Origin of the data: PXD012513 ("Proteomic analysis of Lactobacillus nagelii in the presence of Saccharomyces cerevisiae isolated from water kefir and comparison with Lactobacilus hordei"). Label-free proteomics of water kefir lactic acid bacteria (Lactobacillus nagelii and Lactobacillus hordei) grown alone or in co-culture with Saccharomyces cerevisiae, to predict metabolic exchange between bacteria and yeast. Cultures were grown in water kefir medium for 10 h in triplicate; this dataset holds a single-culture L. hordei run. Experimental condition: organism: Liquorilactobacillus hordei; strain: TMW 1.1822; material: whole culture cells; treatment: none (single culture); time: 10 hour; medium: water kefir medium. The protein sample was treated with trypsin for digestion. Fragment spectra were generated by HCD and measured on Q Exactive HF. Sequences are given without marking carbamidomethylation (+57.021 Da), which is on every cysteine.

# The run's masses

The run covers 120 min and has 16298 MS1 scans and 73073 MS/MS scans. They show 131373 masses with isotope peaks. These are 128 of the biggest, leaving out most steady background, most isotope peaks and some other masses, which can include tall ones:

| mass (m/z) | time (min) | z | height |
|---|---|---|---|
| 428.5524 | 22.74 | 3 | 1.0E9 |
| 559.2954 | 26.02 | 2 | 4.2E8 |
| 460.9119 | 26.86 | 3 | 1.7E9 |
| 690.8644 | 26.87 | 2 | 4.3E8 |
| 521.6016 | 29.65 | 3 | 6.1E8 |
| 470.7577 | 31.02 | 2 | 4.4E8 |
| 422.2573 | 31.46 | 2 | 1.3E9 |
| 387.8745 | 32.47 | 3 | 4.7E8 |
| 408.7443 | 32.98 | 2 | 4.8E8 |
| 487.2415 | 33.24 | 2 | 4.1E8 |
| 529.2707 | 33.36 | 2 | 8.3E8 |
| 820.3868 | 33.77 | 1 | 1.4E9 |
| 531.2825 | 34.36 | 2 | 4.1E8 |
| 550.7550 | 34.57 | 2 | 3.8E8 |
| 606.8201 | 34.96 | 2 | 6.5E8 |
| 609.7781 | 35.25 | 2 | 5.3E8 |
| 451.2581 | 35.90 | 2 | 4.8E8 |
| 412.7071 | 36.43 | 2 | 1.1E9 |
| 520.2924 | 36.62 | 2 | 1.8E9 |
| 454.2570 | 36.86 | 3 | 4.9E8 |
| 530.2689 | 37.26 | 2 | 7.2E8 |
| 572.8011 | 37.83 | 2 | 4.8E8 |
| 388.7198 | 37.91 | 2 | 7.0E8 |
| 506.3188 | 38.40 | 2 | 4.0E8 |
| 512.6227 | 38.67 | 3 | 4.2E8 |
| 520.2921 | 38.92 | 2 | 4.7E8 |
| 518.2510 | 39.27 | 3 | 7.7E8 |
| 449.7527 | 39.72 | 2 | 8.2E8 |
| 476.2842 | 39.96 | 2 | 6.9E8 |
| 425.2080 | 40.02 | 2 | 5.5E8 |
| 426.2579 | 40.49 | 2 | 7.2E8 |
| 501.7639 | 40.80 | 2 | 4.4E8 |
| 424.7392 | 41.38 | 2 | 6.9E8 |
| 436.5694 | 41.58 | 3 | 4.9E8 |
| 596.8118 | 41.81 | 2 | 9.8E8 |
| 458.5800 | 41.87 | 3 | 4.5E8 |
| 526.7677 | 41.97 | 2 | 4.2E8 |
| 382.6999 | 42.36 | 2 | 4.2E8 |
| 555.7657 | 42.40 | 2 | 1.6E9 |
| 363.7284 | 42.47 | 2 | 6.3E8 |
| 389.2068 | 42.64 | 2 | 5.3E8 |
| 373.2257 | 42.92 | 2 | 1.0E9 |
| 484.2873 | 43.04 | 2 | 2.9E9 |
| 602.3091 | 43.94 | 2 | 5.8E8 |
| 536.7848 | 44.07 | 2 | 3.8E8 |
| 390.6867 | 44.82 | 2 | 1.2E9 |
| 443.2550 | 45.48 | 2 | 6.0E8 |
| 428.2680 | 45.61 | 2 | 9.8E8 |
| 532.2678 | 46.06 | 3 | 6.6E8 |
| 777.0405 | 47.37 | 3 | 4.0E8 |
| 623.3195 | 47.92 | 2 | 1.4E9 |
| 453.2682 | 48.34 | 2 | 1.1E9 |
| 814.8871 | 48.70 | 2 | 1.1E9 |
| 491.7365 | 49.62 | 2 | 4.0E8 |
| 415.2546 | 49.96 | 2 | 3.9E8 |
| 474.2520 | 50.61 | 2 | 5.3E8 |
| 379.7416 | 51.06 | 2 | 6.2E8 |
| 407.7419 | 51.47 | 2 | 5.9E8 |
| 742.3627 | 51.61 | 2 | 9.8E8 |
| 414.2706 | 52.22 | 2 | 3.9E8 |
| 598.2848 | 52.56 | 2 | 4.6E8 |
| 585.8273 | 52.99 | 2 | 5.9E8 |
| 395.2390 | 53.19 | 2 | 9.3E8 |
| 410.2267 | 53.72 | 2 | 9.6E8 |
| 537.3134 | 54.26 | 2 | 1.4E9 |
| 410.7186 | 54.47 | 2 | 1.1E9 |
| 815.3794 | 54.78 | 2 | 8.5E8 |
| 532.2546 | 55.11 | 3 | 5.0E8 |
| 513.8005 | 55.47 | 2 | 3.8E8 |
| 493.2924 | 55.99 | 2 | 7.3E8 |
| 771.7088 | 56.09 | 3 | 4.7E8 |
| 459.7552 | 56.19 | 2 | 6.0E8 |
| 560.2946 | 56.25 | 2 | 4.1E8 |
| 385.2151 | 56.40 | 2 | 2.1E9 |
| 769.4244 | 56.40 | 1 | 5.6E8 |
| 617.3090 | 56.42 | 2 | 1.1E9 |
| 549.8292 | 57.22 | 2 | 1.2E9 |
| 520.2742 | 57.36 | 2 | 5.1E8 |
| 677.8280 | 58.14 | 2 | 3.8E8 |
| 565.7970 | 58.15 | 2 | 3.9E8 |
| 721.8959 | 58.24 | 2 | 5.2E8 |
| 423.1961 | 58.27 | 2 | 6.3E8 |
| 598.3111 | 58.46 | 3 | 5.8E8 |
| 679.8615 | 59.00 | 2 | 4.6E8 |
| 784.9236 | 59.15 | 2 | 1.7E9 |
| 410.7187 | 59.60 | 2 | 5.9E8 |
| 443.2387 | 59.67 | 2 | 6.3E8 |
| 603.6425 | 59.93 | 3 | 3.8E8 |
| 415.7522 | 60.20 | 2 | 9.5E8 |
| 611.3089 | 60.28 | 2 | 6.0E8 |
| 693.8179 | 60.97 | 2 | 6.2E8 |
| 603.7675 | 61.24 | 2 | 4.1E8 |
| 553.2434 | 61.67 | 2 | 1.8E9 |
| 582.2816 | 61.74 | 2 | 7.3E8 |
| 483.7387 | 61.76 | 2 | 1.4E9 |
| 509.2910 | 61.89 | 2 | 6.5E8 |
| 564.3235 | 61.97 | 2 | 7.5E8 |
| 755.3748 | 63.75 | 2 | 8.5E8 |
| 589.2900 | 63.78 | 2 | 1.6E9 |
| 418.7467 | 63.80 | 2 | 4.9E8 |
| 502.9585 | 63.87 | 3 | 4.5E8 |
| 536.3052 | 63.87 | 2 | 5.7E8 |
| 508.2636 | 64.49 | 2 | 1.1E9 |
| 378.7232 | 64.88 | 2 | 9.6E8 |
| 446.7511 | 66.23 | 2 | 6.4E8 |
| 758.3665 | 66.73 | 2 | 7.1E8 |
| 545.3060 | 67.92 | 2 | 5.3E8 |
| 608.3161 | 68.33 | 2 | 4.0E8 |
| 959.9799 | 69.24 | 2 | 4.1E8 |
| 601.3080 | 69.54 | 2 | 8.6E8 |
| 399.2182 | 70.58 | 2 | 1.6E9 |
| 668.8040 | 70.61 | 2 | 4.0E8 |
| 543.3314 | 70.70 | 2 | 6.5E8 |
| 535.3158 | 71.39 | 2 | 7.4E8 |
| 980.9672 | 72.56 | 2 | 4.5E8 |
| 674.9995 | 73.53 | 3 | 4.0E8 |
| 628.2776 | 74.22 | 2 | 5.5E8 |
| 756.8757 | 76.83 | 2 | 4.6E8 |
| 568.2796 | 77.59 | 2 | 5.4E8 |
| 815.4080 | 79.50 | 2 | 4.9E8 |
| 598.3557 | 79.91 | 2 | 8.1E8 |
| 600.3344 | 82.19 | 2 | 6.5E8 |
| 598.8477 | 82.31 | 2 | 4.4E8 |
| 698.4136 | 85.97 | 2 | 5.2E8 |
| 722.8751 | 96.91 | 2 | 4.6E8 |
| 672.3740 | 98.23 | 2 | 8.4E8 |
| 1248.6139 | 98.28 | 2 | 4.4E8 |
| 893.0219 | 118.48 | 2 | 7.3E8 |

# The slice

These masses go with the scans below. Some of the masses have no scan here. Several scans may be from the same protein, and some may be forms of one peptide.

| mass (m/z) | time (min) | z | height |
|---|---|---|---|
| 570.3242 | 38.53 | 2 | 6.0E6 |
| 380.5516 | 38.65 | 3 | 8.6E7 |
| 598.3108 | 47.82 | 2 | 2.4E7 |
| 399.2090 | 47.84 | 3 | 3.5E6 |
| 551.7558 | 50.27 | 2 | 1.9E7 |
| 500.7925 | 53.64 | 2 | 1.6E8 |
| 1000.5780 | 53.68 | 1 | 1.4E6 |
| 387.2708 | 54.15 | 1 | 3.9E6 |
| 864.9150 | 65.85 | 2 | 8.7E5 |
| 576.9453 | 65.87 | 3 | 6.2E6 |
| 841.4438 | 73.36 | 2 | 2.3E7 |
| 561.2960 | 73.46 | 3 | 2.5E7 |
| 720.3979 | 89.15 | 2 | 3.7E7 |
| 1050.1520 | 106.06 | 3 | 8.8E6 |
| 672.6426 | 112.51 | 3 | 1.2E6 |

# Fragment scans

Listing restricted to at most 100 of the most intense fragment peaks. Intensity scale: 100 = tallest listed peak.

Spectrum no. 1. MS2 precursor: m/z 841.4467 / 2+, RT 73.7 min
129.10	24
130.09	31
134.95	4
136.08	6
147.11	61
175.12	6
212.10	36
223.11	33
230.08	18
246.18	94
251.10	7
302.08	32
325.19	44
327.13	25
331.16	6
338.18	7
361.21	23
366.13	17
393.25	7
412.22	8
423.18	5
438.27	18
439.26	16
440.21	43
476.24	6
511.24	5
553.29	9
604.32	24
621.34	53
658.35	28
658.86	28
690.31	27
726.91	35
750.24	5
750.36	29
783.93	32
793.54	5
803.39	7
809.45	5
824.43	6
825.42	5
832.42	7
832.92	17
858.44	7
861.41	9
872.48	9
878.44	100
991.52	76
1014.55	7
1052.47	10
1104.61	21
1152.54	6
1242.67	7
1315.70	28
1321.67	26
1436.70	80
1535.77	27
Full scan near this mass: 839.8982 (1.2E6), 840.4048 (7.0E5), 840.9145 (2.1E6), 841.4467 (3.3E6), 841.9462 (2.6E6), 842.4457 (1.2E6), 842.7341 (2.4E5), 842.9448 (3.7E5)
Ranked matches:
  DNPLLDRPLTADDVK 90%
Protein: Probable phosphoketolase (BSQ49_05445, A0A3Q8CC37, Liquorilactobacillus hordei)
Explained peaks:
129.10	y1-H2O+
130.09	y1-NH3+
147.11	y1+
212.10	NP internal
230.08	b2+
246.18	y2+
325.19	NPL internal
327.13	b3+
361.21	y3+
412.22	a4+
423.18	b4-NH3+
438.27	NPLL internal
439.26	PLLD internal
440.21	b4+
476.24	y4+
553.29	b5+
726.91	y13++
783.93	y14++
824.43	b7+
832.92	p-NH3++
858.44	y8+
1014.55	y9+
1242.67	y11+
1321.67	b12+
1436.70	b13+
1535.77	b14+

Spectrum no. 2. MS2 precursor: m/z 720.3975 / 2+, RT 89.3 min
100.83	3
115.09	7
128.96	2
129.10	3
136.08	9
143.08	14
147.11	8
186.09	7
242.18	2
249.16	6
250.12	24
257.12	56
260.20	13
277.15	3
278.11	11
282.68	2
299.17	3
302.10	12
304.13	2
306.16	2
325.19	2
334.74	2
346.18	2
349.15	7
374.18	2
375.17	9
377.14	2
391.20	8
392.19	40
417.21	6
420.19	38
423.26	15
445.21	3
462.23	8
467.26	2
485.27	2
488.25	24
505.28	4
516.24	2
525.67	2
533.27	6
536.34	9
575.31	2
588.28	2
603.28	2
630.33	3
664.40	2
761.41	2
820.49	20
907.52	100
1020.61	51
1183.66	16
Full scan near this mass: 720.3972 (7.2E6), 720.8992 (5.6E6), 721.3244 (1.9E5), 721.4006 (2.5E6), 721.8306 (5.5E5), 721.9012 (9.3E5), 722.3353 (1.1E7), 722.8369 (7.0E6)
Ranked matches:
  AANYISVGQLYLK 99%
Protein: Probable phosphoketolase (BSQ49_05445, A0A3Q8CC37, Liquorilactobacillus hordei)
Explained peaks:
115.09	a2+
129.10	y1-H2O+
136.08	immonium Y
143.08	b2+
147.11	y1+
186.09	AN internal
242.18	y2-H2O+
249.16	YI-CO internal
250.12	NY-CO internal
257.12	b3+
260.20	y2+
277.15	YI internal
278.11	NY internal
299.17	GQL internal
349.15	ANY internal
391.20	NYI internal
392.19	a4+
420.19	b4+
423.26	y3+
462.23	ANYI internal
505.28	a5+
516.24	b5-NH3+
533.27	b5+
536.34	y4+
603.28	b6-NH3+
664.40	y5+
820.49	y7+
907.52	y8+
1020.61	y9+

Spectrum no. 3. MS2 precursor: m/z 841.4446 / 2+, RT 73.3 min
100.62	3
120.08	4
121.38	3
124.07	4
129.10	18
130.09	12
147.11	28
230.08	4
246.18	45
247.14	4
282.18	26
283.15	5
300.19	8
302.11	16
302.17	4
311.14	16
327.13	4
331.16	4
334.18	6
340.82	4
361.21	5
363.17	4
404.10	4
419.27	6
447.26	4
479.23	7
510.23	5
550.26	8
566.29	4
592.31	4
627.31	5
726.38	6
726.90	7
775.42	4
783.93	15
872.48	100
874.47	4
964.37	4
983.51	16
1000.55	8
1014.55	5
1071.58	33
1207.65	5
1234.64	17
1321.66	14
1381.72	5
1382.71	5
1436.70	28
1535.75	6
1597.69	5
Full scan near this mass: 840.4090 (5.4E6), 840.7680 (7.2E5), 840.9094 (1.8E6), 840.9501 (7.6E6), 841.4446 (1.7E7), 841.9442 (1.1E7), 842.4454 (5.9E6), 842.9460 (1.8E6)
Same precursor as scan 1 and at about the same time. The peaks in common include scan 1's b13+, b14+, y1+, y2+, y3+, y9+, y13++ and y14++.
Ranked matches:
  DNPLLDRPLTADDVK 90%
Protein: Probable phosphoketolase (BSQ49_05445, A0A3Q8CC37, Liquorilactobacillus hordei)
Explained peaks:
129.10	y1-H2O+
130.09	y1-NH3+
147.11	y1+
230.08	b2+
246.18	y2+
327.13	b3+
361.21	y3+
726.90	y13++
775.42	y14-NH3++
783.93	y14++
1014.55	y9+
1321.66	b12+
1436.70	b13+
1535.75	b14+
Probable co-eluting peptide: LSVFYAQPSQSQVVK (2+, m/z 840.95): b3+ 300.19, b4+ 447.26, y8+ 872.48, y9+ 1000.55, y10+ 1071.58, y11+ 1234.64, y12+ 1381.72

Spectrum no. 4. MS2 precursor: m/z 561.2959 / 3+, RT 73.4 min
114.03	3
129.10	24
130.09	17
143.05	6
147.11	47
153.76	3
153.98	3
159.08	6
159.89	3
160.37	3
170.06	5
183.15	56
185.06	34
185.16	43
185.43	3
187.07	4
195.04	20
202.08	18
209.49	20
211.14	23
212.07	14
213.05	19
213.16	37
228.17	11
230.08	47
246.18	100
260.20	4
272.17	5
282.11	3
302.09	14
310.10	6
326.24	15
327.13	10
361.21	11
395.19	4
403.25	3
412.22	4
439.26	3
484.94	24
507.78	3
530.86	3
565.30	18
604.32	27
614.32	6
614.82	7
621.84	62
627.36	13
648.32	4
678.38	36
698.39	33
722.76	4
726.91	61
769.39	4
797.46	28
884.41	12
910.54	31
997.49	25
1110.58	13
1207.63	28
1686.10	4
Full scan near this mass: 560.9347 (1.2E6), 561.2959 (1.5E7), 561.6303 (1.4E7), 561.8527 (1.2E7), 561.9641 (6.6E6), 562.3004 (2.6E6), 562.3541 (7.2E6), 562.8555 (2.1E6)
Same neutral mass as scan 3, in a different charge state and at about the same time. Recurring here: scan 3's b2+, b3+, y1+, y2+, y3+ and y13++.
Ranked matches:
  DNPLLDRPLTADDVK 99%
Protein: Probable phosphoketolase (BSQ49_05445, A0A3Q8CC37, Liquorilactobacillus hordei)
Explained peaks:
129.10	y1-H2O+
130.09	y1-NH3+
147.11	y1+
159.08	AD-CO internal
183.15	PL-CO internal
187.07	AD internal
202.08	a2+
211.14	PL internal
212.07	b2-H2O+
213.05	b2-NH3+
228.17	y2-H2O+
230.08	b2+
246.18	y2+
310.10	b3-NH3+
327.13	b3+
361.21	y3+
439.26	PLLD internal
507.78	y9++
565.30	y10++
621.84	y11++
648.32	y6+
678.38	y12++
726.91	y13++
Probable co-eluting peptide: VIIVANLQPR (2+, m/z 561.85): b2+ 213.16, y2+ 272.17, b3+ 326.24, y5+ 627.36, y6+ 698.39, y7+ 797.46, y8+ 910.54

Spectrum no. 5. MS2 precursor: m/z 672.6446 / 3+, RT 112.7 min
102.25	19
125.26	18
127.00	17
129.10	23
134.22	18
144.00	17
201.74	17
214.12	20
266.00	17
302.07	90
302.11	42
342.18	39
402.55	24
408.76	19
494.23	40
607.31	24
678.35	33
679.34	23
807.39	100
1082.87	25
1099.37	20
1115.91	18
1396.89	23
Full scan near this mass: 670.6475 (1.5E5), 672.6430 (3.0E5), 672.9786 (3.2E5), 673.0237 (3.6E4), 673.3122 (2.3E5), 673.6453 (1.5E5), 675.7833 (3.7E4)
Ranked matches: none found

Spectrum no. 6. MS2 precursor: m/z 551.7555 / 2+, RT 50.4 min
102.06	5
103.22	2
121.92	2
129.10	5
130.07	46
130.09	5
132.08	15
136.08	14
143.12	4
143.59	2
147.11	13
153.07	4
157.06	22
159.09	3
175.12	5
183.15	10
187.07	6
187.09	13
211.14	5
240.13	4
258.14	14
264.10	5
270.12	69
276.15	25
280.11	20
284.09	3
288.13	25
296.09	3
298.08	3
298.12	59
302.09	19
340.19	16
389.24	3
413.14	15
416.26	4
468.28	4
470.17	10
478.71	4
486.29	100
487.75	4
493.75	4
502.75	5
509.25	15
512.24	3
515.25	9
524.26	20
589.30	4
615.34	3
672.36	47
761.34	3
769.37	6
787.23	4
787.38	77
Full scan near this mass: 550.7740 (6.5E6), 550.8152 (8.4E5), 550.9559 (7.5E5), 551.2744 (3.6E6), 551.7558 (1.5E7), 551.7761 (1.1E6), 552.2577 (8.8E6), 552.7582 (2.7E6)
Ranked matches:
  EWDGEPIEK 99%
Protein: Probable phosphoketolase (BSQ49_05445, A0A3Q8CC37, Liquorilactobacillus hordei)
Explained peaks:
102.06	a1+
129.10	y1-H2O+
130.09	y1-NH3+
147.11	y1+
159.09	immonium W
183.15	PI-CO internal
187.07	GE internal
211.14	PI internal
258.14	y2-H2O+
276.15	y2+
288.13	a2+
298.12	b2-H2O+
340.19	EPI internal
389.24	y3+
413.14	b3-H2O+
468.28	y4-H2O+
470.17	b4-H2O+
486.29	y4+
615.34	y5+
672.36	y6+
769.37	y7-H2O+
787.38	y7+

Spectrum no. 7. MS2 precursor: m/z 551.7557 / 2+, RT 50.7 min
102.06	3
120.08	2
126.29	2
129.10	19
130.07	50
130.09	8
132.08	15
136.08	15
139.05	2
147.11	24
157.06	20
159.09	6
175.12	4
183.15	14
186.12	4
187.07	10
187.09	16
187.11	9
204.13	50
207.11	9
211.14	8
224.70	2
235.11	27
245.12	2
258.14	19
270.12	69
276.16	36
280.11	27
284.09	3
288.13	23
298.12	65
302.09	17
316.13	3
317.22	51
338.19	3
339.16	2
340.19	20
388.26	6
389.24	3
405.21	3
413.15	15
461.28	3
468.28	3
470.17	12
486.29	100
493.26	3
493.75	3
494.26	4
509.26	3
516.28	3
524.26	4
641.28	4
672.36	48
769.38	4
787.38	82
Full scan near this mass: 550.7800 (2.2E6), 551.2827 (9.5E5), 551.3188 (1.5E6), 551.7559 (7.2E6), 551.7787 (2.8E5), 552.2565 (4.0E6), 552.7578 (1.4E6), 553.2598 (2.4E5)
The same precursor as scan 6 and at about the same time. Recurring here: that scan's y1+, y2+, y3+, y4+, y6+ and y7+.
Ranked matches:
  EWDGEPIEK 99%
Protein: Probable phosphoketolase (BSQ49_05445, A0A3Q8CC37, Liquorilactobacillus hordei)
Explained peaks:
102.06	a1+
129.10	y1-H2O+
130.09	y1-NH3+
147.11	y1+
159.09	immonium W
183.15	PI-CO internal
187.07	GE internal
211.14	PI internal
258.14	y2-H2O+
276.16	y2+
288.13	a2+
298.12	b2-H2O+
316.13	b2+
340.19	EPI internal
389.24	y3+
413.15	b3-H2O+
468.28	y4-H2O+
470.17	b4-H2O+
486.29	y4+
672.36	y6+
769.38	y7-H2O+
787.38	y7+

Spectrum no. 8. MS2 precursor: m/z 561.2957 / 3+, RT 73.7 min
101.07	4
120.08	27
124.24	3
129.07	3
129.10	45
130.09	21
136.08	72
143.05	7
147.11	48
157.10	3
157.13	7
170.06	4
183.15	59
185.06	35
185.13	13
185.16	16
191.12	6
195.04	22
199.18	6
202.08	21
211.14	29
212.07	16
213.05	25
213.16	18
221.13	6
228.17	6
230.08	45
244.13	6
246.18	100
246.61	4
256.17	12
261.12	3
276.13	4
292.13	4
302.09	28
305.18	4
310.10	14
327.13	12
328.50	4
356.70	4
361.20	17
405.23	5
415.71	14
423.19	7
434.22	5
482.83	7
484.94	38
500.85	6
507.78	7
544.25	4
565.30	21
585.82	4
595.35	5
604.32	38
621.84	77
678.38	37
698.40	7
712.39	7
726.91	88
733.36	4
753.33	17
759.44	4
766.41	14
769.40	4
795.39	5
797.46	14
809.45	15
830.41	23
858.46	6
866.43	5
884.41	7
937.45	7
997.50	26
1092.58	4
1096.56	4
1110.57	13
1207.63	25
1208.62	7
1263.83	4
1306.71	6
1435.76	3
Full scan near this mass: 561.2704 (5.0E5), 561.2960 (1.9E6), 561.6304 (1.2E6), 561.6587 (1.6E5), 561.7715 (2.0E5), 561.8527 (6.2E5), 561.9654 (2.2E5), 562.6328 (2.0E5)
Same precursor as scan 4 and at about the same time. Shared peaks include scan 4's y1+, y2+, y3+, y9++, y10++, y11++, y12++ and y13++.
Ranked matches:
  DNPLLDRPLTADDVK 99%
Protein: Probable phosphoketolase (BSQ49_05445, A0A3Q8CC37, Liquorilactobacillus hordei)
Explained peaks:
129.10	y1-H2O+
130.09	y1-NH3+
147.11	y1+
183.15	PL-CO internal
202.08	a2+
211.14	PL internal
212.07	b2-H2O+
213.05	b2-NH3+
228.17	y2-H2O+
230.08	b2+
246.18	y2+
310.10	b3-NH3+
327.13	b3+
361.20	y3+
423.19	b4-NH3+
484.94	y13+++
507.78	y9++
565.30	y10++
595.35	PLLDR internal
621.84	y11++
678.38	y12++
726.91	y13++
858.46	y8+

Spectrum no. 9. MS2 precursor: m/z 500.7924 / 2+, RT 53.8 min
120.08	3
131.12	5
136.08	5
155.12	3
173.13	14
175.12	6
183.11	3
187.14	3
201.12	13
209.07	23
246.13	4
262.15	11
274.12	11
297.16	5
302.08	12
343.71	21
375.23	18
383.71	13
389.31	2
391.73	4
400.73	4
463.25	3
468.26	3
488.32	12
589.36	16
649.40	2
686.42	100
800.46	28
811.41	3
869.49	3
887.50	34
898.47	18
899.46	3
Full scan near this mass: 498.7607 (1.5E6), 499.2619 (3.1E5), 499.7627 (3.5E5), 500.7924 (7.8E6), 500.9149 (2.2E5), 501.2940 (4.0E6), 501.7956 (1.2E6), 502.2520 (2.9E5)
Ranked matches:
  ISNPTILSR 99%
Protein: Probable phosphoketolase (BSQ49_05445, A0A3Q8CC37, Liquorilactobacillus hordei)
Explained peaks:
173.13	a2+
175.12	y1+
183.11	b2-H2O+
201.12	b2+
262.15	y2+
297.16	b3-H2O+
343.71	y6++
375.23	y3+
391.73	y7-H2O++
400.73	y7++
488.32	y4+
589.36	y5+
686.42	y6+
800.46	y7+
869.49	y8-H2O+
887.50	y8+

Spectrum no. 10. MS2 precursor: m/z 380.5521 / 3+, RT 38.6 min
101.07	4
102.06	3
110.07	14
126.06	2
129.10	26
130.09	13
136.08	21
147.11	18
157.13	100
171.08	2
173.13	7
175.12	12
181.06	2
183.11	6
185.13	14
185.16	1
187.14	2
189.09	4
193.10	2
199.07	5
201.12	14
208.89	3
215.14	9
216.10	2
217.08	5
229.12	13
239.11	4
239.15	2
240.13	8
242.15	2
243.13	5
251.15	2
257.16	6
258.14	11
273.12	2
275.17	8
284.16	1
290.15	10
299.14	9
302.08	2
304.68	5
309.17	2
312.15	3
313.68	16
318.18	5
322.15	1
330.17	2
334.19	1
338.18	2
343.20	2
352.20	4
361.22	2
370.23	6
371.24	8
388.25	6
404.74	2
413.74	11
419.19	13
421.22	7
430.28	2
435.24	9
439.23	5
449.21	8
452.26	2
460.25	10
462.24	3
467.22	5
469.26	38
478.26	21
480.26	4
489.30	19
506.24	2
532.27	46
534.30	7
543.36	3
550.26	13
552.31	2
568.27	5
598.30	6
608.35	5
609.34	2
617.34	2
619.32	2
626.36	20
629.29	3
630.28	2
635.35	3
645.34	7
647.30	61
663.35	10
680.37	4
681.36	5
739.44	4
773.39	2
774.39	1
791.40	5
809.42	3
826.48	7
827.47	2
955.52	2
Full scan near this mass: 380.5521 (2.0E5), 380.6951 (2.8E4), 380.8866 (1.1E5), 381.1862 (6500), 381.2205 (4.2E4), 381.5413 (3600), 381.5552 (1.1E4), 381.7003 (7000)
Ranked matches:
  AIESIHTIQK 99%
Protein: Probable phosphoketolase (BSQ49_05445, A0A3Q8CC37, Liquorilactobacillus hordei)
Explained peaks:
101.07	immonium Q
102.06	immonium E
110.07	immonium H
129.10	y1-H2O+
130.09	y1-NH3+
147.11	y1+
157.13	a2+
173.13	SI-CO internal
183.11	SI-H2O internal
185.13	b2+
187.14	TI-CO internal
189.09	ES-CO internal
199.07	ES-H2O internal
201.12	SI internal
215.14	TI internal
217.08	ES internal
239.11	HT internal
242.15	IQ internal
243.13	IE internal
251.15	IH internal
257.16	y2-H2O+
258.14	y2-NH3+
275.17	y2+
304.68	y5-H2O++
312.15	IES-H2O internal
313.68	y5++
330.17	IES internal
334.19	IHT-H2O internal
338.18	SIH internal
343.20	TIQ internal
352.20	IHT internal
361.22	y6-H2O++
370.23	y6++
388.25	y3+
404.74	y7-H2O++
413.74	y7++
439.23	SIHT internal
467.22	ESIH internal
469.26	y8-H2O++
478.26	y8++
480.26	HTIQ internal
489.30	y4+
608.35	y5-H2O+
626.36	y5+
739.44	y6+
826.48	y7+
955.52	y8+

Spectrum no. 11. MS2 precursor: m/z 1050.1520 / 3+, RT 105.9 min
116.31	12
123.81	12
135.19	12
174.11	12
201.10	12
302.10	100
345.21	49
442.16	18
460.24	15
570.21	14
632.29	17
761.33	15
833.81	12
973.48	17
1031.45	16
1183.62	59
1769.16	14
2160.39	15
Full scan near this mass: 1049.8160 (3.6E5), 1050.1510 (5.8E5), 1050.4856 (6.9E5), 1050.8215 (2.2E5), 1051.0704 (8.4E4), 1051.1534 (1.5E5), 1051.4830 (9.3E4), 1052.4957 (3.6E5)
Ranked matches:
  QSNEQLQEYFHGMGWEPILVEGDDPTK selected as M+1 85%
Protein: Probable phosphoketolase (BSQ49_05445, A0A3Q8CC37, Liquorilactobacillus hordei)
Explained peaks:
302.10	EGD internal
345.21	y3+
442.16	b4-NH3+
460.24	y4+
570.21	b5-NH3+
632.29	y6+
761.33	y7+
973.48	y9+
1031.45	b17++
1183.62	y11+

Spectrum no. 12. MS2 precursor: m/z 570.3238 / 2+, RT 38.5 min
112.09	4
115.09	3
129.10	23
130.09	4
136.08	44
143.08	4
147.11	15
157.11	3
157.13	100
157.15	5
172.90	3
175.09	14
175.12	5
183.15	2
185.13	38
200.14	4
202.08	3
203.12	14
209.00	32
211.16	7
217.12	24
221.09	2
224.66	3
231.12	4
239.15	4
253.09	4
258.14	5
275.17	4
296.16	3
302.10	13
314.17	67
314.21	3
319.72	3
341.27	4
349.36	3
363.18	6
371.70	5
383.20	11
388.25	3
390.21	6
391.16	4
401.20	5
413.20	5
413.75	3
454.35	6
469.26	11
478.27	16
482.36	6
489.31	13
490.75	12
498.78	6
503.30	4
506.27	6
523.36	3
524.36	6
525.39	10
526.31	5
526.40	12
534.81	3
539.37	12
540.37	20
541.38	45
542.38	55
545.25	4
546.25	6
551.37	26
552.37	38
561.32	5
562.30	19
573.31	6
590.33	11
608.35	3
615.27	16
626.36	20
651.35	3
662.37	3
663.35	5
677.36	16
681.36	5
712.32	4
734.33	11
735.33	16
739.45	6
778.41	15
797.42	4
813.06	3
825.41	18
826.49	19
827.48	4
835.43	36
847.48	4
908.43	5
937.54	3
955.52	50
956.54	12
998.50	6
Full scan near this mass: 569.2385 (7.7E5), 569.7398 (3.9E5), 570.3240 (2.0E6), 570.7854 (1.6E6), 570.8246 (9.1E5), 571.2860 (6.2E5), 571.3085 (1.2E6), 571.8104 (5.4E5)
The same neutral mass as scan 10, in a different charge state and at about the same time. The peaks in common include that scan's y3+, y4+, y5+, y6+, y7+, y7++, y8+ and y8++.
Ranked matches:
  AIESIHTIQK 99%
Protein: Probable phosphoketolase (BSQ49_05445, A0A3Q8CC37, Liquorilactobacillus hordei)
Explained peaks:
129.10	y1-H2O+
130.09	y1-NH3+
147.11	y1+
157.13	a2+
185.13	b2+
258.14	y2-NH3+
275.17	y2+
296.16	b3-H2O+
314.17	b3+
383.20	b4-H2O+
388.25	y3+
401.20	b4+
413.75	y7++
469.26	y8-H2O++
478.27	y8++
489.31	y4+
534.81	y9++
561.32	p-H2O++
608.35	y5-H2O+
626.36	y5+
651.35	b6+
739.45	y6+
826.49	y7+
847.48	b8-H2O+
955.52	y8+

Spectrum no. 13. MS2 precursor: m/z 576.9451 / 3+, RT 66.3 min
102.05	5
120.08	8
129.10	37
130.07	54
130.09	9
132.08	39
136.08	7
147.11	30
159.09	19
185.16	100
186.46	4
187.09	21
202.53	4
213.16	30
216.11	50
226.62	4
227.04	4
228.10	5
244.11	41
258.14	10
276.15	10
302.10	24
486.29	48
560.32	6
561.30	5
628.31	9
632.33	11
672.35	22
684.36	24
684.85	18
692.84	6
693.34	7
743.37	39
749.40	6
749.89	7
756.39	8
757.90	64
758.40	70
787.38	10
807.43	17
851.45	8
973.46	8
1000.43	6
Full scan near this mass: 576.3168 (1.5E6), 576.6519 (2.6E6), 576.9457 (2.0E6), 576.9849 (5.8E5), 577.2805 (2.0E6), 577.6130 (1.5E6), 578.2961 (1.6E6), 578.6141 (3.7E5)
Relative to scan 7, this peptide measures about 626.32 Da heavier. Recurring here: scan 7's y1+, y2+, y4+, y6+ and y7+.
Ranked matches:
  GWTGPKEWDGEPIEK 99%
Protein: Probable phosphoketolase (BSQ49_05445, A0A3Q8CC37, Liquorilactobacillus hordei)
Explained peaks:
102.05	immonium E
129.10	y1-H2O+
130.09	y1-NH3+
147.11	y1+
159.09	immonium W
216.11	a2+
244.11	b2+
258.14	y2-H2O+
276.15	y2+
486.29	y4+
672.35	y6+
692.84	y12++
693.34	y12++ M+1
743.37	y13++
787.38	y7+
973.46	y8+

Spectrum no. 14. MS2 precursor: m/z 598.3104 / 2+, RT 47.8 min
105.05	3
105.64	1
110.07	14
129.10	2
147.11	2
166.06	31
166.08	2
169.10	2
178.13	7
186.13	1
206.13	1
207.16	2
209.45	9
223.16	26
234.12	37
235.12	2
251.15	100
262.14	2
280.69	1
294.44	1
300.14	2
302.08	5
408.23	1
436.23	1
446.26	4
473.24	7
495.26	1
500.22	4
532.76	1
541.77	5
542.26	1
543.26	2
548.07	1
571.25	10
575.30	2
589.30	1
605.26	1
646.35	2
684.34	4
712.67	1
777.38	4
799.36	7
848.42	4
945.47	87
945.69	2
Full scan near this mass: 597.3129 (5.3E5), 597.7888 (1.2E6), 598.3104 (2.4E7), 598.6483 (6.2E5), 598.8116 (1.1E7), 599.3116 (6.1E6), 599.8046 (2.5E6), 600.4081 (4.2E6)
Ranked matches:
  LHPAMAEALDK 99%
Protein: Probable phosphoketolase (BSQ49_05445, A0A3Q8CC37, Liquorilactobacillus hordei)
Explained peaks:
110.07	immonium H
129.10	y1-H2O+
147.11	y1+
169.10	PA internal
223.16	a2+
251.15	b2+
262.14	y2+
300.14	PAM internal
446.26	y4+
473.24	y9++
500.22	PAMAE internal
532.76	y10-H2O++
541.77	y10++
571.25	PAMAEA internal
575.30	y5+
589.30	p-H2O++
646.35	y6+
777.38	y7+
848.42	y8+
945.47	y9+

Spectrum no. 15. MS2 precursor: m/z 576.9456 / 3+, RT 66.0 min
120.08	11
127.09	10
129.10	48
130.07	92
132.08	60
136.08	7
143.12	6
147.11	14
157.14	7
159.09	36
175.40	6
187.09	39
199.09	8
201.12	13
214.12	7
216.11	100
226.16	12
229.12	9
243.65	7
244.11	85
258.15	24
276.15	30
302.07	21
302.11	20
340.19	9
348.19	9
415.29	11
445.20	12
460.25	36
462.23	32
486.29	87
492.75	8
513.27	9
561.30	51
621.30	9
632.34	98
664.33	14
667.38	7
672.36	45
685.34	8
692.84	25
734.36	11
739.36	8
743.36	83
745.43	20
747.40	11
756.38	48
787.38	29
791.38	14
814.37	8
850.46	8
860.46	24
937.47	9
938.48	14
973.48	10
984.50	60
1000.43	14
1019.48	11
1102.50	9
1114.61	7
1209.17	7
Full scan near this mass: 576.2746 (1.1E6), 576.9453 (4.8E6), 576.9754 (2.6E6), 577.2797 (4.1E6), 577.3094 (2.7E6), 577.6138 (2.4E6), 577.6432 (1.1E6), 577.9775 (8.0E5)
Same precursor as scan 13 and at about the same time. The peaks in common include scan 13's b2+, y1+, y2+, y4+, y6+, y7+, y12++ and y13++.
Ranked matches:
  GWTGPKEWDGEPIEK 99%
Protein: Probable phosphoketolase (BSQ49_05445, A0A3Q8CC37, Liquorilactobacillus hordei)
Explained peaks:
129.10	y1-H2O+
147.11	y1+
159.09	immonium W
216.11	a2+
243.65	y4++
244.11	b2+
258.15	y2-H2O+
276.15	y2+
340.19	EPI internal
486.29	y4+
664.33	y11++
672.36	y6+
692.84	y12++
734.36	y13-H2O++
743.36	y13++
787.38	y7+
1102.50	y9+
Probable co-eluting peptide: AKIQDEAIDIAVNNSK (3+, m/z 576.98): y3+ 348.19, y4+ 462.23, y5+ 561.30, y6+ 632.34, b7+ 756.38, b9+ 984.50

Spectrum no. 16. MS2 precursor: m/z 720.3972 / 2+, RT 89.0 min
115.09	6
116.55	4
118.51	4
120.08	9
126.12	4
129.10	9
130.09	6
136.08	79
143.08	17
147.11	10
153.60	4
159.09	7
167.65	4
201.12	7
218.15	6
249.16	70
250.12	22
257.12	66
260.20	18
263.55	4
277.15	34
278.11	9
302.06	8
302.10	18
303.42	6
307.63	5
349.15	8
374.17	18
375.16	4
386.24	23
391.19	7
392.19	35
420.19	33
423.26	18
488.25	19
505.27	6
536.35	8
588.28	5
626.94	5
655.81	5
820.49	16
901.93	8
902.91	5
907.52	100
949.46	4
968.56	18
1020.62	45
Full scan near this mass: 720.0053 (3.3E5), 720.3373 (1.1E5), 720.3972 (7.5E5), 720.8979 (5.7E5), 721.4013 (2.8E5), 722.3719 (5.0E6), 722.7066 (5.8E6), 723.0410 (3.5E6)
Same precursor as scan 2 and at about the same time. Recurring here: scan 2's b4+, y1+, y2+, y3+, y4+, y7+, y8+ and y9+.
Ranked matches:
  AANYISVGQLYLK 99%
Protein: Probable phosphoketolase (BSQ49_05445, A0A3Q8CC37, Liquorilactobacillus hordei)
Explained peaks:
115.09	a2+
129.10	y1-H2O+
130.09	y1-NH3+
136.08	immonium Y
143.08	b2+
147.11	y1+
201.12	IS internal
249.16	YI-CO internal
250.12	NY-CO internal
257.12	b3+
260.20	y2+
277.15	YI internal
278.11	NY internal
349.15	ANY internal
392.19	a4+
420.19	b4+
423.26	y3+
536.35	y4+
820.49	y7+
907.52	y8+
1020.62	y9+

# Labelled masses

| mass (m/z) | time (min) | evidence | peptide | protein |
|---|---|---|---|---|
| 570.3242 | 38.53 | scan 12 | AIESIHTIQK | Probable phosphoketolase (A0A3Q8CC37) |
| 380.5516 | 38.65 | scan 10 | AIESIHTIQK | Probable phosphoketolase (A0A3Q8CC37) |
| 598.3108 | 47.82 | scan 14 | LHPAMAEALDK | Probable phosphoketolase (A0A3Q8CC37) |
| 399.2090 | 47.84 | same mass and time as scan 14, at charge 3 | LHPAMAEALDK | Probable phosphoketolase (A0A3Q8CC37) |
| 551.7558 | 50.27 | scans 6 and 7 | EWDGEPIEK | Probable phosphoketolase (A0A3Q8CC37) |
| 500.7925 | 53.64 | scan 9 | ISNPTILSR | Probable phosphoketolase (A0A3Q8CC37) |
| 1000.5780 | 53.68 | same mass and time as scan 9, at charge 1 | ISNPTILSR | Probable phosphoketolase (A0A3Q8CC37) |
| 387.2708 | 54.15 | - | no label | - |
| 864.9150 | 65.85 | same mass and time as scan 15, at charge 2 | GWTGPKEWDGEPIEK | Probable phosphoketolase (A0A3Q8CC37) |
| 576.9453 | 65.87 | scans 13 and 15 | GWTGPKEWDGEPIEK | Probable phosphoketolase (A0A3Q8CC37) |
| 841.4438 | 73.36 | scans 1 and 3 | DNPLLDRPLTADDVK | Probable phosphoketolase (A0A3Q8CC37) |
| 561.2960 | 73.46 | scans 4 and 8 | DNPLLDRPLTADDVK | Probable phosphoketolase (A0A3Q8CC37) |
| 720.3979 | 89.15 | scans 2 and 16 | AANYISVGQLYLK | Probable phosphoketolase (A0A3Q8CC37) |
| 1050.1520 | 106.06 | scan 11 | QSNEQLQEYFHGMGWEPILVEGDDPTK selected as M+1 | Probable phosphoketolase (A0A3Q8CC37) |
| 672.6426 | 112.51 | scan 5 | no label | - |

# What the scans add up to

- Scans 1, 2, 3, 4, 6, 7, 8, 9, 10, 11, 12, 13, 14, 15 and 16: 8 peptides of Probable phosphoketolase (BSQ49_05445, A0A3Q8CC37, Liquorilactobacillus hordei). These scans cover residues 20-47, 208-264 and 287-301 of its 789 residues.